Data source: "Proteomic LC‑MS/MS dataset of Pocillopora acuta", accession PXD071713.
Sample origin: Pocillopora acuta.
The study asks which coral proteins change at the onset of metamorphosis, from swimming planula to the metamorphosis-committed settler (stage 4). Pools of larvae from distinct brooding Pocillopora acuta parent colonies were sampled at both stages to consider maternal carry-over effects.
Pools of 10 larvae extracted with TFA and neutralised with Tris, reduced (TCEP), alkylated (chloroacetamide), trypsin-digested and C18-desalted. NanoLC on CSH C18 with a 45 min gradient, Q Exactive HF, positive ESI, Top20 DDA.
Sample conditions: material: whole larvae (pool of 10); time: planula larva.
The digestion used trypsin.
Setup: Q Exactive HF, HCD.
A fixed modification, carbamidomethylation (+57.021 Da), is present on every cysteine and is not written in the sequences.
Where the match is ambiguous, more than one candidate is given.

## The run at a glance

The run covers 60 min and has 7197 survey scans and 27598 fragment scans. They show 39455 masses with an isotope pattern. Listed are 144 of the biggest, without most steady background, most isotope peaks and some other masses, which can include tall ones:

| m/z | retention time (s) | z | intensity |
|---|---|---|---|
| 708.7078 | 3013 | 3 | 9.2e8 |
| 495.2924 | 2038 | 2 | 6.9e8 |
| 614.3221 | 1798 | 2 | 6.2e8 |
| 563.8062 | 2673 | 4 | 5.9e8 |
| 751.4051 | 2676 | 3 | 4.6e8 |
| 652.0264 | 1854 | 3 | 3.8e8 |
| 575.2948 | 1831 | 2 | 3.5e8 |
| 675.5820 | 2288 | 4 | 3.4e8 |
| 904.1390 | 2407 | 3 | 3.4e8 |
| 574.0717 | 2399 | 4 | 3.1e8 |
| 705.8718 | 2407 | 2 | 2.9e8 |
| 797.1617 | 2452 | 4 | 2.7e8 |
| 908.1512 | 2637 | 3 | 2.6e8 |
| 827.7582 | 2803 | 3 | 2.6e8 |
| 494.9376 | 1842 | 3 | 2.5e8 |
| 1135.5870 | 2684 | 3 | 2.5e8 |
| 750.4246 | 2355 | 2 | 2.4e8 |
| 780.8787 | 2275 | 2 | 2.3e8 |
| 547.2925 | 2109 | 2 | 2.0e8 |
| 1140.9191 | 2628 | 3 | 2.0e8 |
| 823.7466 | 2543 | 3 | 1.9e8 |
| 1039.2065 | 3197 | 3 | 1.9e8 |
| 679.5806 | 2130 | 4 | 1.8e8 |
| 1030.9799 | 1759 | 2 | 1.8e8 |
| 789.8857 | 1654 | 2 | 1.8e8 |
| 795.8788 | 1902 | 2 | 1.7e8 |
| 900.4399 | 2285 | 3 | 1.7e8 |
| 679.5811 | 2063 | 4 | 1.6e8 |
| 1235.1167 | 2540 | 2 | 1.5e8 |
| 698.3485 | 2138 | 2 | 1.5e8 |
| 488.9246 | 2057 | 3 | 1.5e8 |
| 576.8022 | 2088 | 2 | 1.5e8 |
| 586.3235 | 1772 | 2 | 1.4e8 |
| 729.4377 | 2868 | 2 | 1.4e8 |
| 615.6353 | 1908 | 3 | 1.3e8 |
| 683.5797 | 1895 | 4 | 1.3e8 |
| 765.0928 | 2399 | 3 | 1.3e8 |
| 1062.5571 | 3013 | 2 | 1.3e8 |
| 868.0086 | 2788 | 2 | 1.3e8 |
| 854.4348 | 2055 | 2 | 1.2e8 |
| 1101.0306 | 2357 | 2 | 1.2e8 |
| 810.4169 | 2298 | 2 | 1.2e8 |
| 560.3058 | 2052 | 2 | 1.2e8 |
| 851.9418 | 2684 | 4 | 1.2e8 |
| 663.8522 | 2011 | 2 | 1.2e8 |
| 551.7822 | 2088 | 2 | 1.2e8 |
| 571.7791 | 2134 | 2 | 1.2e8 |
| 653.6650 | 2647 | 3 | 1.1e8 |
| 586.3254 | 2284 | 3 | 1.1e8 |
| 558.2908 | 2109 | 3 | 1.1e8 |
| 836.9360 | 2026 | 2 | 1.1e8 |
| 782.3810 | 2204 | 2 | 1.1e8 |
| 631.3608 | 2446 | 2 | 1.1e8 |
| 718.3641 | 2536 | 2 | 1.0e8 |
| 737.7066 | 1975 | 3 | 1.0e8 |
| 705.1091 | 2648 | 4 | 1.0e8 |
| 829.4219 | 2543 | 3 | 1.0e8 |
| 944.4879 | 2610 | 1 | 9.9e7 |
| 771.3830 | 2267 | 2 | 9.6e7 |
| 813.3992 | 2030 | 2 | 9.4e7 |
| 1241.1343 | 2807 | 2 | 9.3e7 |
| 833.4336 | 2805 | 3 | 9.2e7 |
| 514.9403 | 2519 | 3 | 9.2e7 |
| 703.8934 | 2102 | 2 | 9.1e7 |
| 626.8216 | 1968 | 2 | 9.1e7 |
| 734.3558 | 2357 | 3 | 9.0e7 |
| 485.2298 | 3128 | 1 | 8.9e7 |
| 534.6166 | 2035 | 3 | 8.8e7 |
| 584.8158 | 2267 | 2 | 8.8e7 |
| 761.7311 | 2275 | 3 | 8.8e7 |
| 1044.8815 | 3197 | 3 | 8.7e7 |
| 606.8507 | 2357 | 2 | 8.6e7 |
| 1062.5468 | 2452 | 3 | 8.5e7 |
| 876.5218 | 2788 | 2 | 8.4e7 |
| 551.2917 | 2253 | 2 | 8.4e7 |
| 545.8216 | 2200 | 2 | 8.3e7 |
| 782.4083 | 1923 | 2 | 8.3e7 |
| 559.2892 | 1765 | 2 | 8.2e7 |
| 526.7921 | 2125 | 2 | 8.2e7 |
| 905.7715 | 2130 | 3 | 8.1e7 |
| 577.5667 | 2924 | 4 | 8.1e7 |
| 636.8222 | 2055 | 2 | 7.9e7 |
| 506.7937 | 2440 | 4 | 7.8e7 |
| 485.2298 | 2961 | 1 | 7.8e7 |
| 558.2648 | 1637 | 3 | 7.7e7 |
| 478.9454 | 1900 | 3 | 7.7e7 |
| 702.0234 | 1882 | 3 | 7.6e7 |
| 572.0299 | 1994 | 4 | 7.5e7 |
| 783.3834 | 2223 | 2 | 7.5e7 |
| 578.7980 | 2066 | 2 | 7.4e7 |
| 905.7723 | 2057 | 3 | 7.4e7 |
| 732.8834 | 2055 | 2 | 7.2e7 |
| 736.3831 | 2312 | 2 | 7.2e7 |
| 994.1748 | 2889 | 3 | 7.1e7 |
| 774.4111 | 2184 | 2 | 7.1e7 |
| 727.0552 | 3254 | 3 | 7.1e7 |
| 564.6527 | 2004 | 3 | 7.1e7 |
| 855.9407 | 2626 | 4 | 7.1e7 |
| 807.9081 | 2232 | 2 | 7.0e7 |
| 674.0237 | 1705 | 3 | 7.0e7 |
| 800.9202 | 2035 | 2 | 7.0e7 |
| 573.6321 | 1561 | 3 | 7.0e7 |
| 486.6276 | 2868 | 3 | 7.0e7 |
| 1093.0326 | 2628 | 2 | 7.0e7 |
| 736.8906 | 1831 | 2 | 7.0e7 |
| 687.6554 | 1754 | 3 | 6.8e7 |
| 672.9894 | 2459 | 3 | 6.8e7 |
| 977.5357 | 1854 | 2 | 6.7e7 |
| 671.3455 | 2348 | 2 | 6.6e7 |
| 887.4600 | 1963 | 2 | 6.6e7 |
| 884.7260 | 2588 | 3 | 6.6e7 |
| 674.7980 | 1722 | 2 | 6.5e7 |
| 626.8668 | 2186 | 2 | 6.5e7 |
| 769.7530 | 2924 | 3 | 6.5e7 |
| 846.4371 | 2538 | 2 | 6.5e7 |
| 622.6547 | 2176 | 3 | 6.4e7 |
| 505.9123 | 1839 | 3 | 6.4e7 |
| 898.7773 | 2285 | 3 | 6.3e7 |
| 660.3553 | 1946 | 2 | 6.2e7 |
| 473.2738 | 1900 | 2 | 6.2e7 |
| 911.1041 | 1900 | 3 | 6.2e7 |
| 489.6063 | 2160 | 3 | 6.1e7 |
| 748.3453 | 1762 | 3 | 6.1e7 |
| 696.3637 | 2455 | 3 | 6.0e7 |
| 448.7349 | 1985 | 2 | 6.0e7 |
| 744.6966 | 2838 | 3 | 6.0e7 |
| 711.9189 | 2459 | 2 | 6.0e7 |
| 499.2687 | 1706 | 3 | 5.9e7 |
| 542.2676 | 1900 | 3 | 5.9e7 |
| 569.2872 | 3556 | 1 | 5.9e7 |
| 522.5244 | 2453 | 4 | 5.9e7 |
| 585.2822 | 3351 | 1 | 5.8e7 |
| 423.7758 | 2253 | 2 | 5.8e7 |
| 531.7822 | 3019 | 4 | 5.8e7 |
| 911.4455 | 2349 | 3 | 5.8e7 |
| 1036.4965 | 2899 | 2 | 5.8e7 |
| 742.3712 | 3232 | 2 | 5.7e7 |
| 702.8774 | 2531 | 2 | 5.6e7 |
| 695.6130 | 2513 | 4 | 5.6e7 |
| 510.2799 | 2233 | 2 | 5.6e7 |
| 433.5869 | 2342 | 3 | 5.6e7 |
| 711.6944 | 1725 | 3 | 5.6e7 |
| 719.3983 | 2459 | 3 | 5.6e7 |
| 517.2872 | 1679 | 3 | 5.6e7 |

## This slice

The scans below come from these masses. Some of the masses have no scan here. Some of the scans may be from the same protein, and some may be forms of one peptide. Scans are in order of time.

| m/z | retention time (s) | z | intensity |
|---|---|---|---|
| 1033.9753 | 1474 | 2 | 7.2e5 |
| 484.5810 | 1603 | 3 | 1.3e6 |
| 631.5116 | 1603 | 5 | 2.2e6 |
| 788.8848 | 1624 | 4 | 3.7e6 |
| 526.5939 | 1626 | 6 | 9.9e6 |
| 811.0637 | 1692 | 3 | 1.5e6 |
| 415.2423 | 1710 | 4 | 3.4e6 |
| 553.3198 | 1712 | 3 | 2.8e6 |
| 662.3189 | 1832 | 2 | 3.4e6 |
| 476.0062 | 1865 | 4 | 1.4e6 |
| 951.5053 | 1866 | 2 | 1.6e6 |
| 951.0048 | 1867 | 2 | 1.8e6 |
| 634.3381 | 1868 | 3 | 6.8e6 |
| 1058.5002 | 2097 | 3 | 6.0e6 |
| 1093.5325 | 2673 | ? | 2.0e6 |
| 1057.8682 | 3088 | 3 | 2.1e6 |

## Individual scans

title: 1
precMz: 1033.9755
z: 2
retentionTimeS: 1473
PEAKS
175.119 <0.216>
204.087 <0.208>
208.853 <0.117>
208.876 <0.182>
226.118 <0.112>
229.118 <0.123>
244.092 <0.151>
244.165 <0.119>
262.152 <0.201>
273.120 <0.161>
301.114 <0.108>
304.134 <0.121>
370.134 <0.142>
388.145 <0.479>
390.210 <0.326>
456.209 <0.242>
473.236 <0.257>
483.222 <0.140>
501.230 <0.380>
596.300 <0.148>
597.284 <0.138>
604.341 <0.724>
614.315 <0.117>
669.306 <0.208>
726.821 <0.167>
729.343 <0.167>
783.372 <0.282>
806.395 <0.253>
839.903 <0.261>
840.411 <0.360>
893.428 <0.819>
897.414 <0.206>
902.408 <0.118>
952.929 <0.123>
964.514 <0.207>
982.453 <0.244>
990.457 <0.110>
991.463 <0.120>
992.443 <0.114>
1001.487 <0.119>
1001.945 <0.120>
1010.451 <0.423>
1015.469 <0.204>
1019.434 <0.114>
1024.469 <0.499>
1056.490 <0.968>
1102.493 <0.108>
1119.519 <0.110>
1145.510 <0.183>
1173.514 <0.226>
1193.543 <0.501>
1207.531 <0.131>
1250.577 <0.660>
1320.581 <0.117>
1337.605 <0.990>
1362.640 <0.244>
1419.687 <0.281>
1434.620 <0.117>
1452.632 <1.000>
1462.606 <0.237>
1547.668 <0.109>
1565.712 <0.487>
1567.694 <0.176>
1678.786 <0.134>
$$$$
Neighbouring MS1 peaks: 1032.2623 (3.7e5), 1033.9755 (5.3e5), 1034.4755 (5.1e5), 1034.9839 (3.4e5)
Peak identities:
175.119 → y1
229.118 → internal-DL
244.092 → internal-QD
262.152 → y2
273.120 → b3
301.114 → internal-GQD
370.134 → b4-H2O
388.145 → b4
390.210 → y3
473.236 → a5
483.222 → b5-H2O
501.230 → b5
596.300 → b6-H2O
597.284 → y10 2+
604.341 → y5
614.315 → b6
669.306 → y12 2+
726.821 → y13 2+
729.343 → b7
783.372 → y14 2+
806.395 → y7
839.903 → y15 2+
840.411 → y15 2+ 13C
893.428 → y8
897.414 → y16 2+
952.929 → y17-NH3 2+
982.453 → a10
992.443 → b10-H2O
1010.451 → b10
1024.469 → parent-H2O 2+
1056.490 → y9
1173.514 → b11
1193.543 → y10
1250.577 → y11
1320.581 → y12-NH3
1337.605 → y12
1434.620 → y13-H2O
1452.632 → y13
1462.606 → b14
1565.712 → y14
1678.786 → y15
Peptide call: SGQDLLDSGHYSSDTIQSR at M+1
Confidence in the match: 99%

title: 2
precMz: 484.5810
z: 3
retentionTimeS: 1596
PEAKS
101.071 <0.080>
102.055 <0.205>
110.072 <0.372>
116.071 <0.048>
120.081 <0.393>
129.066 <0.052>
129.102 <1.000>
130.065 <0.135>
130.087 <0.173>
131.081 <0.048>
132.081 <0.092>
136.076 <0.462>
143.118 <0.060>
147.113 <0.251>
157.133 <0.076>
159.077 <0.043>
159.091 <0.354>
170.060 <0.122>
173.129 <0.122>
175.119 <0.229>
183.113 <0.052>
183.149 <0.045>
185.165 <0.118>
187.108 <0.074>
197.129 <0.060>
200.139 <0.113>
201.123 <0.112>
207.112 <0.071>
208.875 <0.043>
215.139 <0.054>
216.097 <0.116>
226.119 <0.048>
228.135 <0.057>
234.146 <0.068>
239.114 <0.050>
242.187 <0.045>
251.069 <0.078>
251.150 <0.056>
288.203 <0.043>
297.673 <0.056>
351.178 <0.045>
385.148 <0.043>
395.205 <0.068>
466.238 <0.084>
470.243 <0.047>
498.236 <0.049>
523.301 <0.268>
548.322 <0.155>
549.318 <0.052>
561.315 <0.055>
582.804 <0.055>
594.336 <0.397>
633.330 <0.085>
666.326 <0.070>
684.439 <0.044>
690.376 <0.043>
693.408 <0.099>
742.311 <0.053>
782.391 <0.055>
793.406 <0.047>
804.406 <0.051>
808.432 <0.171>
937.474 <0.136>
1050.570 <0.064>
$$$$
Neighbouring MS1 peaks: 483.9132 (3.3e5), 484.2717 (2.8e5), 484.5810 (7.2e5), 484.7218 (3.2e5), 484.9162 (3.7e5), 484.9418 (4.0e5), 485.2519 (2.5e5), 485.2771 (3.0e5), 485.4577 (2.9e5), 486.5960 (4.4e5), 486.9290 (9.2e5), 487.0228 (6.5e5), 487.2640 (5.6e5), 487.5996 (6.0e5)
Peak identities:
102.055 → imm E
129.102 → y1-H2O
130.087 → y1-NH3
136.076 → imm Y
147.113 → y1
159.091 → imm W
228.135 → internal-VAG
297.673 → y5 2+
385.148 → b3-NH3
498.236 → b4-NH3
523.301 → y4
582.804 → y10 2+
594.336 → y5
633.330 → y11 2+
693.408 → y6
742.311 → b6-NH3
808.432 → y7
937.474 → y8
1050.570 → y9
Peptide call: WTNLEDVAGYRK
Confidence in the match: 99%

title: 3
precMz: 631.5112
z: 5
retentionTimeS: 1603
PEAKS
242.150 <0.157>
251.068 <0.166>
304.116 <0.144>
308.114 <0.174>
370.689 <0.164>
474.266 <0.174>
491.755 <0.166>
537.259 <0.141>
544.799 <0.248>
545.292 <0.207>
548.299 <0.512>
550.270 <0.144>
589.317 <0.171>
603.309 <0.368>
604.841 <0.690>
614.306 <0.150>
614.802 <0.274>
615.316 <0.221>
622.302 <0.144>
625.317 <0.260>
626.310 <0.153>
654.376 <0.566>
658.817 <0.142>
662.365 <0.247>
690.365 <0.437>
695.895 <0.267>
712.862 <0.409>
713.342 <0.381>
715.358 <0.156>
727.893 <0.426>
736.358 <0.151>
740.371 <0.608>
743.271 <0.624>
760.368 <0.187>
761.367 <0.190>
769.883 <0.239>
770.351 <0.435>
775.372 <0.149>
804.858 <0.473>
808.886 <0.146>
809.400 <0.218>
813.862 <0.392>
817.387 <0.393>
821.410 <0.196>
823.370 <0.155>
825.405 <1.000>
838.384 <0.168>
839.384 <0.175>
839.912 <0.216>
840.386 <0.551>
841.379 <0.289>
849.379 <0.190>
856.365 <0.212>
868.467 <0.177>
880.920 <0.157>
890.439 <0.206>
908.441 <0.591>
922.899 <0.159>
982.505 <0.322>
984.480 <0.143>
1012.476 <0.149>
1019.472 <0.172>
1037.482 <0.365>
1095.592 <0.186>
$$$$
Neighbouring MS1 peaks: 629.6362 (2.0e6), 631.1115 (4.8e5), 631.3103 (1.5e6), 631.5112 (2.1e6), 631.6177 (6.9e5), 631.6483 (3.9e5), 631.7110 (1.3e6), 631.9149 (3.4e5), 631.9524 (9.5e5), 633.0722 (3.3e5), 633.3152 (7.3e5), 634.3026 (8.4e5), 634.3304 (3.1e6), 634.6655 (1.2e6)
Peak identities:
304.116 → internal-STD
370.689 → y6 2+
474.266 → y4
491.755 → y8 2+
548.299 → y9 2+
603.309 → y5
604.841 → y10 2+
654.376 → y11 2+
695.895 → y12-CH4SO 2+
727.893 → y12 2+
740.371 → y6
770.351 → b14 2+
804.858 → b15-H2O 2+
813.862 → b15 2+
840.386 → b8
849.379 → b16 2+
868.467 → y7
922.899 → b17 2+
982.505 → y8
1095.592 → y9
Peptide call: AHSLQSTDYGHDLNSAM(ox)VLLNKHEAVER at M+2
Confidence in the match: 90%

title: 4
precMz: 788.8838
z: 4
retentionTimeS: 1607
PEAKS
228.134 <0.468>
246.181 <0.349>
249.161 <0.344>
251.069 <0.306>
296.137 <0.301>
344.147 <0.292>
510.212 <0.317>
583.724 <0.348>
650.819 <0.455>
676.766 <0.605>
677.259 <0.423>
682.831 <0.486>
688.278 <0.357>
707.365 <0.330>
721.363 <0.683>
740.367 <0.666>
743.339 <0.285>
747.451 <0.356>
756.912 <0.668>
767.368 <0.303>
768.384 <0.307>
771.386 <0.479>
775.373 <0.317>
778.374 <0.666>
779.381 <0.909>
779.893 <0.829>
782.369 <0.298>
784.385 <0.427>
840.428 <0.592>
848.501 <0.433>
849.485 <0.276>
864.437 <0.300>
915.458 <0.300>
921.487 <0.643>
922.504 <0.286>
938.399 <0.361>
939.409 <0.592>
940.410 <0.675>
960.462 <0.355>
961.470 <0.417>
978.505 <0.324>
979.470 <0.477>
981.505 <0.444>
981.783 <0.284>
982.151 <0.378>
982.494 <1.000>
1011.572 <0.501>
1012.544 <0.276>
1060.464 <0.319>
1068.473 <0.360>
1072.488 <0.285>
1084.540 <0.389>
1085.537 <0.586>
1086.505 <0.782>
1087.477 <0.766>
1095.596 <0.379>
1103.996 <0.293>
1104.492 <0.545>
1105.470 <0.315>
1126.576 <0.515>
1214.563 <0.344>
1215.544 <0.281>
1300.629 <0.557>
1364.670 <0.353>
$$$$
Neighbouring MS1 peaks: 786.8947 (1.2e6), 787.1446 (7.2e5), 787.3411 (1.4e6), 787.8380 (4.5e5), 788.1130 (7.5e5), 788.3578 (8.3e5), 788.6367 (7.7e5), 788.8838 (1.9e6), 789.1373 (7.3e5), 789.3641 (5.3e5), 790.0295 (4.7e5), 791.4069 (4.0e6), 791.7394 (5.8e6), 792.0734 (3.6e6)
Peak identities:
296.137 → b3
740.367 → y6
784.385 → parent-H2O 4+
864.437 → y15 2+
978.505 → y17 2+
982.151 → y26 3+
982.494 → y8
1060.464 → b10
1095.596 → y9
1214.563 → y21 2+
Peptide call: AHSLQSTDYGHDLN(deam)SAM(ox)VLLNKHEAVER
Confidence in the match: 80%

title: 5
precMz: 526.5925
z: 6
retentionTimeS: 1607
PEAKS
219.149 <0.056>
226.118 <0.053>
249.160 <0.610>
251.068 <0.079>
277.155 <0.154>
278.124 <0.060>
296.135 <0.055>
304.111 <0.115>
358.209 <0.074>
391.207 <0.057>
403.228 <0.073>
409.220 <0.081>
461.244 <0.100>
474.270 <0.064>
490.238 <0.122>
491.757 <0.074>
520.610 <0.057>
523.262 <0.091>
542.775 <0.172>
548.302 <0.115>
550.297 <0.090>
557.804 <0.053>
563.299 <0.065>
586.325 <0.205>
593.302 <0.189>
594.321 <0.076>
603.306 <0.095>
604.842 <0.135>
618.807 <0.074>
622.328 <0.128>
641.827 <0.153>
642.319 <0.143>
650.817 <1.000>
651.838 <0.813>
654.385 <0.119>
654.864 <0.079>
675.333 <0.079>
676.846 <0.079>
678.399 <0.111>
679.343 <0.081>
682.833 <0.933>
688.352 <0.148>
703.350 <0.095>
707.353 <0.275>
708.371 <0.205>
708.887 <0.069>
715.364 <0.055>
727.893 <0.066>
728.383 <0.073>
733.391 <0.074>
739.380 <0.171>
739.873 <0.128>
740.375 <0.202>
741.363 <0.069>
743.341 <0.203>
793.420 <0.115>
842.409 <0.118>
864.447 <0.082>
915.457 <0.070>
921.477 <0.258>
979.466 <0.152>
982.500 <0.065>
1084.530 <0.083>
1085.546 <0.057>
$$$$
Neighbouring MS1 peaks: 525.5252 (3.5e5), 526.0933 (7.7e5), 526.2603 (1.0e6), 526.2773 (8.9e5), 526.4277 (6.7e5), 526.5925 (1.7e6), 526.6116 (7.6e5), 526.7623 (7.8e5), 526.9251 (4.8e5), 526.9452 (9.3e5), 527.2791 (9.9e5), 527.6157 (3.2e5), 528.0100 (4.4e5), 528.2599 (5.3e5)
Peak identities:
278.124 → b3-H2O
296.135 → b3
391.207 → b4-H2O
403.228 → y3
409.220 → b4
474.270 → y4
491.757 → y8 2+
523.262 → parent-H2O 6+
548.302 → y9 2+
603.306 → y5
604.842 → y10 2+
654.385 → y11 2+
707.353 → b7-H2O
727.893 → y12 2+
740.375 → y6
864.447 → y15 2+
982.500 → y8
Peptide call: AHSLQSTDYGHDLN(deam)SAM(ox)VLLNKHEAVER at M+2
Confidence in the match: 70%
Runners-up: AHSLQSTDYGHDLNSAM(ox)VLLNKHEAVER at M+3 (20%)
The 1 Da shift has two readings: isotope or deamidation.

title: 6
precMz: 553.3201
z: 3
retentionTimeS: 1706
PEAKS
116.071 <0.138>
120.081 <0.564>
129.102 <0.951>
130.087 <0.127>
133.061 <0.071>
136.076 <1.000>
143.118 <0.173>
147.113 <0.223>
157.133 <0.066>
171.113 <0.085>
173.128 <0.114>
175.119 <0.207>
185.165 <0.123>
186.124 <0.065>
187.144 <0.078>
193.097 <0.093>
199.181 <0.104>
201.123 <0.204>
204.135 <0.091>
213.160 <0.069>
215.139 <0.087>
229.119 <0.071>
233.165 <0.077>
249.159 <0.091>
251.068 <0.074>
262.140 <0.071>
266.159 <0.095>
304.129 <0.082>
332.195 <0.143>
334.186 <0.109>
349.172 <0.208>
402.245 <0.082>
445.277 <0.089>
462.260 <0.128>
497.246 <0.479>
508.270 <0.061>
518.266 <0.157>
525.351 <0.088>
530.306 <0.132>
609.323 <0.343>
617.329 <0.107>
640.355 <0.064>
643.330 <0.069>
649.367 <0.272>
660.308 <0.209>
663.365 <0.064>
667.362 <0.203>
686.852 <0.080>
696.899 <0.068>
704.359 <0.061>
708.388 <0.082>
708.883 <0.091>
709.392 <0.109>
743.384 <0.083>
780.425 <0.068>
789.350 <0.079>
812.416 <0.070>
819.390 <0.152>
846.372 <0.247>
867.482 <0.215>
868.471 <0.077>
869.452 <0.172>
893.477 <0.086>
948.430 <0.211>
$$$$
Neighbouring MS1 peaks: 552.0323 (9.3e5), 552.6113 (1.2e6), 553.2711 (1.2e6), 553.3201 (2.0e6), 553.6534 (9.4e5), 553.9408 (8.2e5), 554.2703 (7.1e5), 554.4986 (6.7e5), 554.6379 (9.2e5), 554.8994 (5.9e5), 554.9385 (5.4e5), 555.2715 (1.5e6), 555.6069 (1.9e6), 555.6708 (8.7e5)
Peak identities:
175.119 → y1
266.159 → b2
334.186 → y5 2+
402.245 → y3
530.306 → y4
640.355 → y11 2+
667.362 → y5
696.899 → y12 2+
867.482 → y7
Peptide call: HKLLDALSLHQLNR
Confidence in the match: 90%

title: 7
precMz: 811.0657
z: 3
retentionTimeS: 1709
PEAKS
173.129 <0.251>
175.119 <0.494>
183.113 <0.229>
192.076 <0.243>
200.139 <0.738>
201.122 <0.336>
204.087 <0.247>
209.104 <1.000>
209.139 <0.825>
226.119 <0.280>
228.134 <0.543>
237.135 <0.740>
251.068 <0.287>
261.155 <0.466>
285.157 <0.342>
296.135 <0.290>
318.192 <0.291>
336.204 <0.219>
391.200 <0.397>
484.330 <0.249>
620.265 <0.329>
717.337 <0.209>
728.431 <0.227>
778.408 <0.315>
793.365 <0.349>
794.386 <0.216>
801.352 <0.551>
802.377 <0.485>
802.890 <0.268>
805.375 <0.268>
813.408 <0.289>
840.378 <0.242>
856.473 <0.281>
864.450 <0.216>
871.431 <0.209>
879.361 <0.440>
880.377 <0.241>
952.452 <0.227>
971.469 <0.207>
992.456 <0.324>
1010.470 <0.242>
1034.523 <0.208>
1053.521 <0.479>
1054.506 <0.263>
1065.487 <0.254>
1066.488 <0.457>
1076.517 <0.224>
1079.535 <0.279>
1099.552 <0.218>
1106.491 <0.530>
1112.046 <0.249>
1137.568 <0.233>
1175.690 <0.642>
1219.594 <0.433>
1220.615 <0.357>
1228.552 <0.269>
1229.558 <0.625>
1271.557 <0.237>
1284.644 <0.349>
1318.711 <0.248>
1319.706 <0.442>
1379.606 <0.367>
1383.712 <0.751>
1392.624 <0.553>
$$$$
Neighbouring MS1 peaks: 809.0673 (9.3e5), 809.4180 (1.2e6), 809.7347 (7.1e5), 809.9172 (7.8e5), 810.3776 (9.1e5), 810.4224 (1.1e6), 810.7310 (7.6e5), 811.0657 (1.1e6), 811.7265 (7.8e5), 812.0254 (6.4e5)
Peak identities:
209.104 → b2
261.155 → y2
296.135 → b3
840.378 → b8
1076.517 → b20-H2O 2+
Peptide call: AHSLQSTDYGHDLNSAM(ox)VLLNK at M+1
Confidence in the match: 30%

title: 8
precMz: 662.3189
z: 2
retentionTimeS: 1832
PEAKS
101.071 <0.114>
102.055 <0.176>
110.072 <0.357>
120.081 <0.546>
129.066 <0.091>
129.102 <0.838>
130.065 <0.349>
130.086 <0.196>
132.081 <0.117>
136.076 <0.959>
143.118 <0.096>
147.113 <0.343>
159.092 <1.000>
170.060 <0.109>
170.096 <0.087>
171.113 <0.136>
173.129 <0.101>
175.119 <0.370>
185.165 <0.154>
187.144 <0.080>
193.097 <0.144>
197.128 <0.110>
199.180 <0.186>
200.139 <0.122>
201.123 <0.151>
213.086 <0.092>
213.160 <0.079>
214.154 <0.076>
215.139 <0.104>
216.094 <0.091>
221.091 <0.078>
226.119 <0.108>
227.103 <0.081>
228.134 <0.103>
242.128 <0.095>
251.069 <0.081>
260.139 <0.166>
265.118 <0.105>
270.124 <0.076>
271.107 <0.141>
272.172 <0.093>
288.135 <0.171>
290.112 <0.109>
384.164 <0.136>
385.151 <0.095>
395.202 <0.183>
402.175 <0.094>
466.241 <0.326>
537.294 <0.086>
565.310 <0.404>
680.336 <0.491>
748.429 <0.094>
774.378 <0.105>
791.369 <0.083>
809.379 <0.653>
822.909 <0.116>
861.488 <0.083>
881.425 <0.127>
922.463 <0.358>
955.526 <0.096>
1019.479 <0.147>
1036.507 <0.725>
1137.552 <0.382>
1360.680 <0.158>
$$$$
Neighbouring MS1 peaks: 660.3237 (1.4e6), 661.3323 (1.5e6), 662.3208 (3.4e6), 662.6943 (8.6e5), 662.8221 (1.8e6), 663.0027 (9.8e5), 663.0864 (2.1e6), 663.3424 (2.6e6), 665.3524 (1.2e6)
Against scan 2, the neutral mass is about 128.10 Da lighter. Moved by the same mass: that scan's y4 to 395.202 (y3 here), y5 to 466.241 (y4 here), y6 to 565.310 (y5 here), y7 to 680.336 (y6 here), y8 to 809.379 (y7 here).
Peak identities:
101.071 → internal-AG-CO
102.055 → imm E
129.066 → internal-AG
136.076 → imm Y
143.118 → internal-VA-CO
159.092 → imm W
171.113 → internal-VA
175.119 → y1
193.097 → internal-GY-CO
200.139 → internal-NL-CO
221.091 → internal-GY
228.134 → internal-NL
260.139 → a2
270.124 → b2-H2O
288.135 → b2
384.164 → b3-H2O
385.151 → b3-NH3
395.202 → y3
402.175 → b3
466.241 → y4
565.310 → y5
680.336 → y6
791.369 → y7-H2O
809.379 → y7
922.463 → y8
1019.479 → y9-NH3
1036.507 → y9
1137.552 → y10
Peptide call: WTNLEDVAGYR
Confidence in the match: 99%

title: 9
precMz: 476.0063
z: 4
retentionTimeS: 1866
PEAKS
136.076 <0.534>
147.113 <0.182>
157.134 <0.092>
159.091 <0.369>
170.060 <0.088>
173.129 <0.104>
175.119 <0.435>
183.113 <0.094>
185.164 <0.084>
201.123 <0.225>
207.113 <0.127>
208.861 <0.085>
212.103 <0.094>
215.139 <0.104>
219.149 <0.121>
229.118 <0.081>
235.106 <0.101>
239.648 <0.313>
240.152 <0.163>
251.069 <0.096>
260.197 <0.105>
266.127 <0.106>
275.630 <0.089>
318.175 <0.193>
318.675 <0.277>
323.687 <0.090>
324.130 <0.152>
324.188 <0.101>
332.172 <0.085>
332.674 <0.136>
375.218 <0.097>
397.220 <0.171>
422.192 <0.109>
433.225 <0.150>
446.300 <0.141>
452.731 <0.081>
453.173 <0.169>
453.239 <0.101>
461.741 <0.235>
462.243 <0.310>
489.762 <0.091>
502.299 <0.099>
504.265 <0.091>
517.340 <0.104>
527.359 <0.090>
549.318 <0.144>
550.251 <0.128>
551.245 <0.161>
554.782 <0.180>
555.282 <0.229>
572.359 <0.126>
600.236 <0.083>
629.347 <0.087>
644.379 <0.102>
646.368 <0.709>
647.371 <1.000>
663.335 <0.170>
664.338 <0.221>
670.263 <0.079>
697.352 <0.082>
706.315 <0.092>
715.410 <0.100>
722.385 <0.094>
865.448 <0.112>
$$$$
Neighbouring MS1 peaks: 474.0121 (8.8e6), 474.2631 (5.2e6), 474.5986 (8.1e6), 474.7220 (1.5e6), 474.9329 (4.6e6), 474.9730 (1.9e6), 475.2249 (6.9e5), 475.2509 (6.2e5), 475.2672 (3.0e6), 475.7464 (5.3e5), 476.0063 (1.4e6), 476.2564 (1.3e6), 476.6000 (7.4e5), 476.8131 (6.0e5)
Peak identities:
136.076 → imm Y
147.113 → y1
215.139 → y4-NH3 2+
260.197 → y2
433.225 → b7 2+
446.300 → y4
453.239 → y8-H2O 2+
462.243 → y8 2+
489.762 → b8 2+
517.340 → y5
865.448 → b7
Peptide call: HKIIEEDIENYASVIK
Confidence in the match: 90%
Further peaks fit a co-eluting peptide: FHHQLLPNFLR, 3+, precursor 474.60. Ions: y1 175.119, b3 422.192, y4 549.318, b4 550.251, y5 646.368, b5 663.335

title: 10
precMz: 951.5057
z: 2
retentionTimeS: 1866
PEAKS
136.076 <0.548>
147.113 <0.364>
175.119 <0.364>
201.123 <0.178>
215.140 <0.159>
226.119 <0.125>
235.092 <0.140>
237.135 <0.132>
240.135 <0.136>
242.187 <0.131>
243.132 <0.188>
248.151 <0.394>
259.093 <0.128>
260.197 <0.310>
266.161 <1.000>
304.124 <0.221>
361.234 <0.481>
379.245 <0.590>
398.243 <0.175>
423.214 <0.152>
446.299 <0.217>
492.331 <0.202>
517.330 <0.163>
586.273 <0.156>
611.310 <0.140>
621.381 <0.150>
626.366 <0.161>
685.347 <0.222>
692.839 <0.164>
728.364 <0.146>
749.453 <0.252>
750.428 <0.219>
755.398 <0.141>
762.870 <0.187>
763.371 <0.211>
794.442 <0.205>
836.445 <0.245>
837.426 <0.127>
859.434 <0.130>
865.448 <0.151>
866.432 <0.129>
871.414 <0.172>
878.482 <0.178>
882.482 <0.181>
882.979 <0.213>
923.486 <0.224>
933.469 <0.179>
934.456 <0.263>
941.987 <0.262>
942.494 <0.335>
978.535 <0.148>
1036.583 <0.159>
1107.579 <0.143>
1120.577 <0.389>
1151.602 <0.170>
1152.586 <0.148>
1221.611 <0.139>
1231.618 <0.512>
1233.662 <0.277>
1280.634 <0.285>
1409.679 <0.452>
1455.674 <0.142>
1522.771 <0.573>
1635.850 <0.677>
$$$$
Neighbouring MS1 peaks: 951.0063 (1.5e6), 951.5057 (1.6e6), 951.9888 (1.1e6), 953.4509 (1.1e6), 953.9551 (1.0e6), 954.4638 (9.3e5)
Peak identities:
136.076 → imm Y
147.113 → y1
215.140 → internal-IE-CO
242.187 → y2-H2O
243.132 → internal-IE
248.151 → b2-H2O
259.093 → internal-EE
260.197 → y2
266.161 → b2
361.234 → b3-H2O
379.245 → b3
446.299 → y4
492.331 → b4
517.330 → y5
611.310 → b10 2+
621.381 → b5
692.839 → b11 2+
728.364 → b12 2+
750.428 → b6
762.870 → b13-H2O 2+
763.371 → b13-NH3 2+
794.442 → y7
865.448 → b7
882.482 → y15 2+
882.979 → y15 2+ 13C
923.486 → y8
941.987 → parent-H2O 2+
942.494 → parent-NH3 2+
978.535 → b8
1036.583 → y9
1107.579 → b9
1151.602 → y10
1221.611 → b10
1280.634 → y11
1409.679 → y12
1522.771 → y13
1635.850 → y14
Peptide call: HKIIEEDIENYASVIK at M+1
Confidence in the match: 99%

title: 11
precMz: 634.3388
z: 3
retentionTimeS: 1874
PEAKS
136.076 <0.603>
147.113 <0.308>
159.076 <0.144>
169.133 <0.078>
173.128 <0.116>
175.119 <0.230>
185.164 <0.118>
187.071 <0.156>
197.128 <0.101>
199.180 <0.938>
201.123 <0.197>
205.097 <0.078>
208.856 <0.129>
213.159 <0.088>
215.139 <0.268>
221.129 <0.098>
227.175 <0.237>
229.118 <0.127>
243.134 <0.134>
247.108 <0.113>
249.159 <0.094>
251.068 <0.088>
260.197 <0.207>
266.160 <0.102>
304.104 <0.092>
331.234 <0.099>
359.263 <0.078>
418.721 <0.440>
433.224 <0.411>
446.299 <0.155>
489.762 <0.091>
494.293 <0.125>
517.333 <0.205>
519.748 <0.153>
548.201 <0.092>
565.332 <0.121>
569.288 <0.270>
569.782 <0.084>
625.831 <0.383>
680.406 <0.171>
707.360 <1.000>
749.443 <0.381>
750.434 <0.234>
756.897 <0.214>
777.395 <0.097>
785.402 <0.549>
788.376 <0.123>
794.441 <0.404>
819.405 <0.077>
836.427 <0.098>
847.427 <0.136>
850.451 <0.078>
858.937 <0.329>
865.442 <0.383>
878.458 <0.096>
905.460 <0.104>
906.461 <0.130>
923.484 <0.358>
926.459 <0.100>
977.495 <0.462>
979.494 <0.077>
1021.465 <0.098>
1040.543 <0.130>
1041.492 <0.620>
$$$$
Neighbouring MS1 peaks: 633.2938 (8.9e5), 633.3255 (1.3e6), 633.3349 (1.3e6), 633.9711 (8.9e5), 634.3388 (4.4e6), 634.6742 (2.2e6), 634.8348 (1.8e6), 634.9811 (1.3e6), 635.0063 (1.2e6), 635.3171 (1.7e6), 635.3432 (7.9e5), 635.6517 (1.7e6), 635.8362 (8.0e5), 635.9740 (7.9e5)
Same neutral mass as scan 9, at another charge and at about the same time. Recurring here: that scan's b7, b7 2+, b8 2+, y1, y2, y4 and y5.
Peak identities:
136.076 → imm Y
147.113 → y1
215.139 → y4-NH3 2+
260.197 → y2
266.160 → b2
359.263 → y3
433.224 → b7 2+
446.299 → y4
489.762 → b8 2+
517.333 → y5
794.441 → y7
847.427 → b7-H2O
865.442 → b7
906.461 → y8-NH3
923.484 → y8
Peptide call: HKIIEEDIENYASVIK
Confidence in the match: 99%

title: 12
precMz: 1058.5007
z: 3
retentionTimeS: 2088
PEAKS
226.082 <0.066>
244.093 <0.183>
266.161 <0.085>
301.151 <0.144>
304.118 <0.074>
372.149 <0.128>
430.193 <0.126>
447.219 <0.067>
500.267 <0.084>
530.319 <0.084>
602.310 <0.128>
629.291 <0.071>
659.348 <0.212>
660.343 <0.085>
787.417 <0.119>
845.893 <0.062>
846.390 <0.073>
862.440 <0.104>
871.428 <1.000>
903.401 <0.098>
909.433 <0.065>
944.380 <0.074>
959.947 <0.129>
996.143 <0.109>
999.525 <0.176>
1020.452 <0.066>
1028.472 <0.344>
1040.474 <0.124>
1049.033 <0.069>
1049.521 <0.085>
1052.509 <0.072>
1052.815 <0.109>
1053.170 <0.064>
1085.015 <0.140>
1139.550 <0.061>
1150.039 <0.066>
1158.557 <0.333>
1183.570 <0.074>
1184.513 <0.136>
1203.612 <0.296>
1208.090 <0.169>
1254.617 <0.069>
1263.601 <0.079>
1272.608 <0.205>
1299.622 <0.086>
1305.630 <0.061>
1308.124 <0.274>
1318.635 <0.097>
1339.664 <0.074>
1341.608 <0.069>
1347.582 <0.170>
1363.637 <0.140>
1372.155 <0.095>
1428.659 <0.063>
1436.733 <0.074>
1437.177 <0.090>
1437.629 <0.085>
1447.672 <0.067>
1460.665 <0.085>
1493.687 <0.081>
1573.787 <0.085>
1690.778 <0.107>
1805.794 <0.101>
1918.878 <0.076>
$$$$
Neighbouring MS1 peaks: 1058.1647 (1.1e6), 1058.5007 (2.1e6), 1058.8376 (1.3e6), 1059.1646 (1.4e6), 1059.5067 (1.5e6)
Peak identities:
226.082 → internal-NE-H2O
244.093 → internal-NE
301.151 → b3
372.149 → internal-NEQ
430.193 → b4
500.267 → y8 2+
602.310 → y10 2+
629.291 → b6
659.348 → y5
845.893 → y14 2+
846.390 → y14 2+ 13C
871.428 → y7
903.401 → y15 2+
959.947 → y16 2+
999.525 → y8
1028.472 → y17 2+
1085.015 → y18 2+
1150.039 → y19-NH3 2+
1158.557 → y19 2+
1203.612 → y10
1208.090 → y20 2+
1254.617 → b11
1263.601 → y21-H2O 2+
1272.608 → y21 2+
1299.622 → y22-NH3 2+
1308.124 → y22 2+
1318.635 → y11
1363.637 → y23-NH3 2+
1372.155 → y23 2+
1447.672 → y12
1493.687 → y25 2+
1690.778 → y14
1805.794 → y15
1918.878 → y16
Peptide call: SVNEQAEVFLHLDNEEDGFKPDENQIR at M+1
Confidence in the match: 99%

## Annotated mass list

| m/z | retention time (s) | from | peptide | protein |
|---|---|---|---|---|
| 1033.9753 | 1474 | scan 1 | SGQDLLDSGHYSSDTIQSR at M+1 | Spectrin beta chain (A0AAU9X0S5) |
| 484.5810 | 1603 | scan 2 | WTNLEDVAGYRK | Spectrin beta chain (A0AAU9X0S5) |
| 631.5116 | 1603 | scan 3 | AHSLQSTDYGHDLNSAM(ox)VLLNKHEAVER at M+2 | Spectrin beta chain (A0AAU9X0S5) |
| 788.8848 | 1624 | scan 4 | AHSLQSTDYGHDLN(deam)SAM(ox)VLLNKHEAVER (uncertain) | Spectrin beta chain (A0AAU9X0S5), if the peptide is right |
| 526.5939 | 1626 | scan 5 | AHSLQSTDYGHDLN(deam)SAM(ox)VLLNKHEAVER at M+2 (uncertain) | Spectrin beta chain (A0AAU9X0S5) |
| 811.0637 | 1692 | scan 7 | AHSLQSTDYGHDLNSAM(ox)VLLNK at M+1 (only a guess) | Spectrin beta chain (A0AAU9X0S5), if the peptide is right |
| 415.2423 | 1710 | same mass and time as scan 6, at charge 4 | HKLLDALSLHQLNR | Spectrin beta chain (A0AAU9X0S5) |
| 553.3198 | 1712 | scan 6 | HKLLDALSLHQLNR | Spectrin beta chain (A0AAU9X0S5) |
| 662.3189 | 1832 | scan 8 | WTNLEDVAGYR | Spectrin beta chain (A0AAU9X0S5) |
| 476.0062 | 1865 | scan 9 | HKIIEEDIENYASVIK | Spectrin beta chain (A0AAU9X0S5) |
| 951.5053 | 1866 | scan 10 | HKIIEEDIENYASVIK at M+1 | Spectrin beta chain (A0AAU9X0S5) |
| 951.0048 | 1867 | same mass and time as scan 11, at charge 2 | HKIIEEDIENYASVIK | Spectrin beta chain (A0AAU9X0S5) |
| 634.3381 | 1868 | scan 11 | HKIIEEDIENYASVIK | Spectrin beta chain (A0AAU9X0S5) |
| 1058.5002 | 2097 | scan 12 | SVNEQAEVFLHLDNEEDGFKPDENQIR at M+1 | Spectrin beta chain (A0AAU9X0S5) |
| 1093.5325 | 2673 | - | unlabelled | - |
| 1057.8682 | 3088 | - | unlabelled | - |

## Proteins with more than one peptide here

- Scans 1, 2, 3, 5, 6, 8, 9, 10, 11 and 12: 7 peptides of Spectrin beta chain (PMEA_00014507, A0AAU9X0S5, Pocillopora meandrina). These scans cover residues 619-645, 693-720, 735-753, 761-772, 821-836 and 878-891 of its 2393 residues. Scans 4 and 7 may belong here too.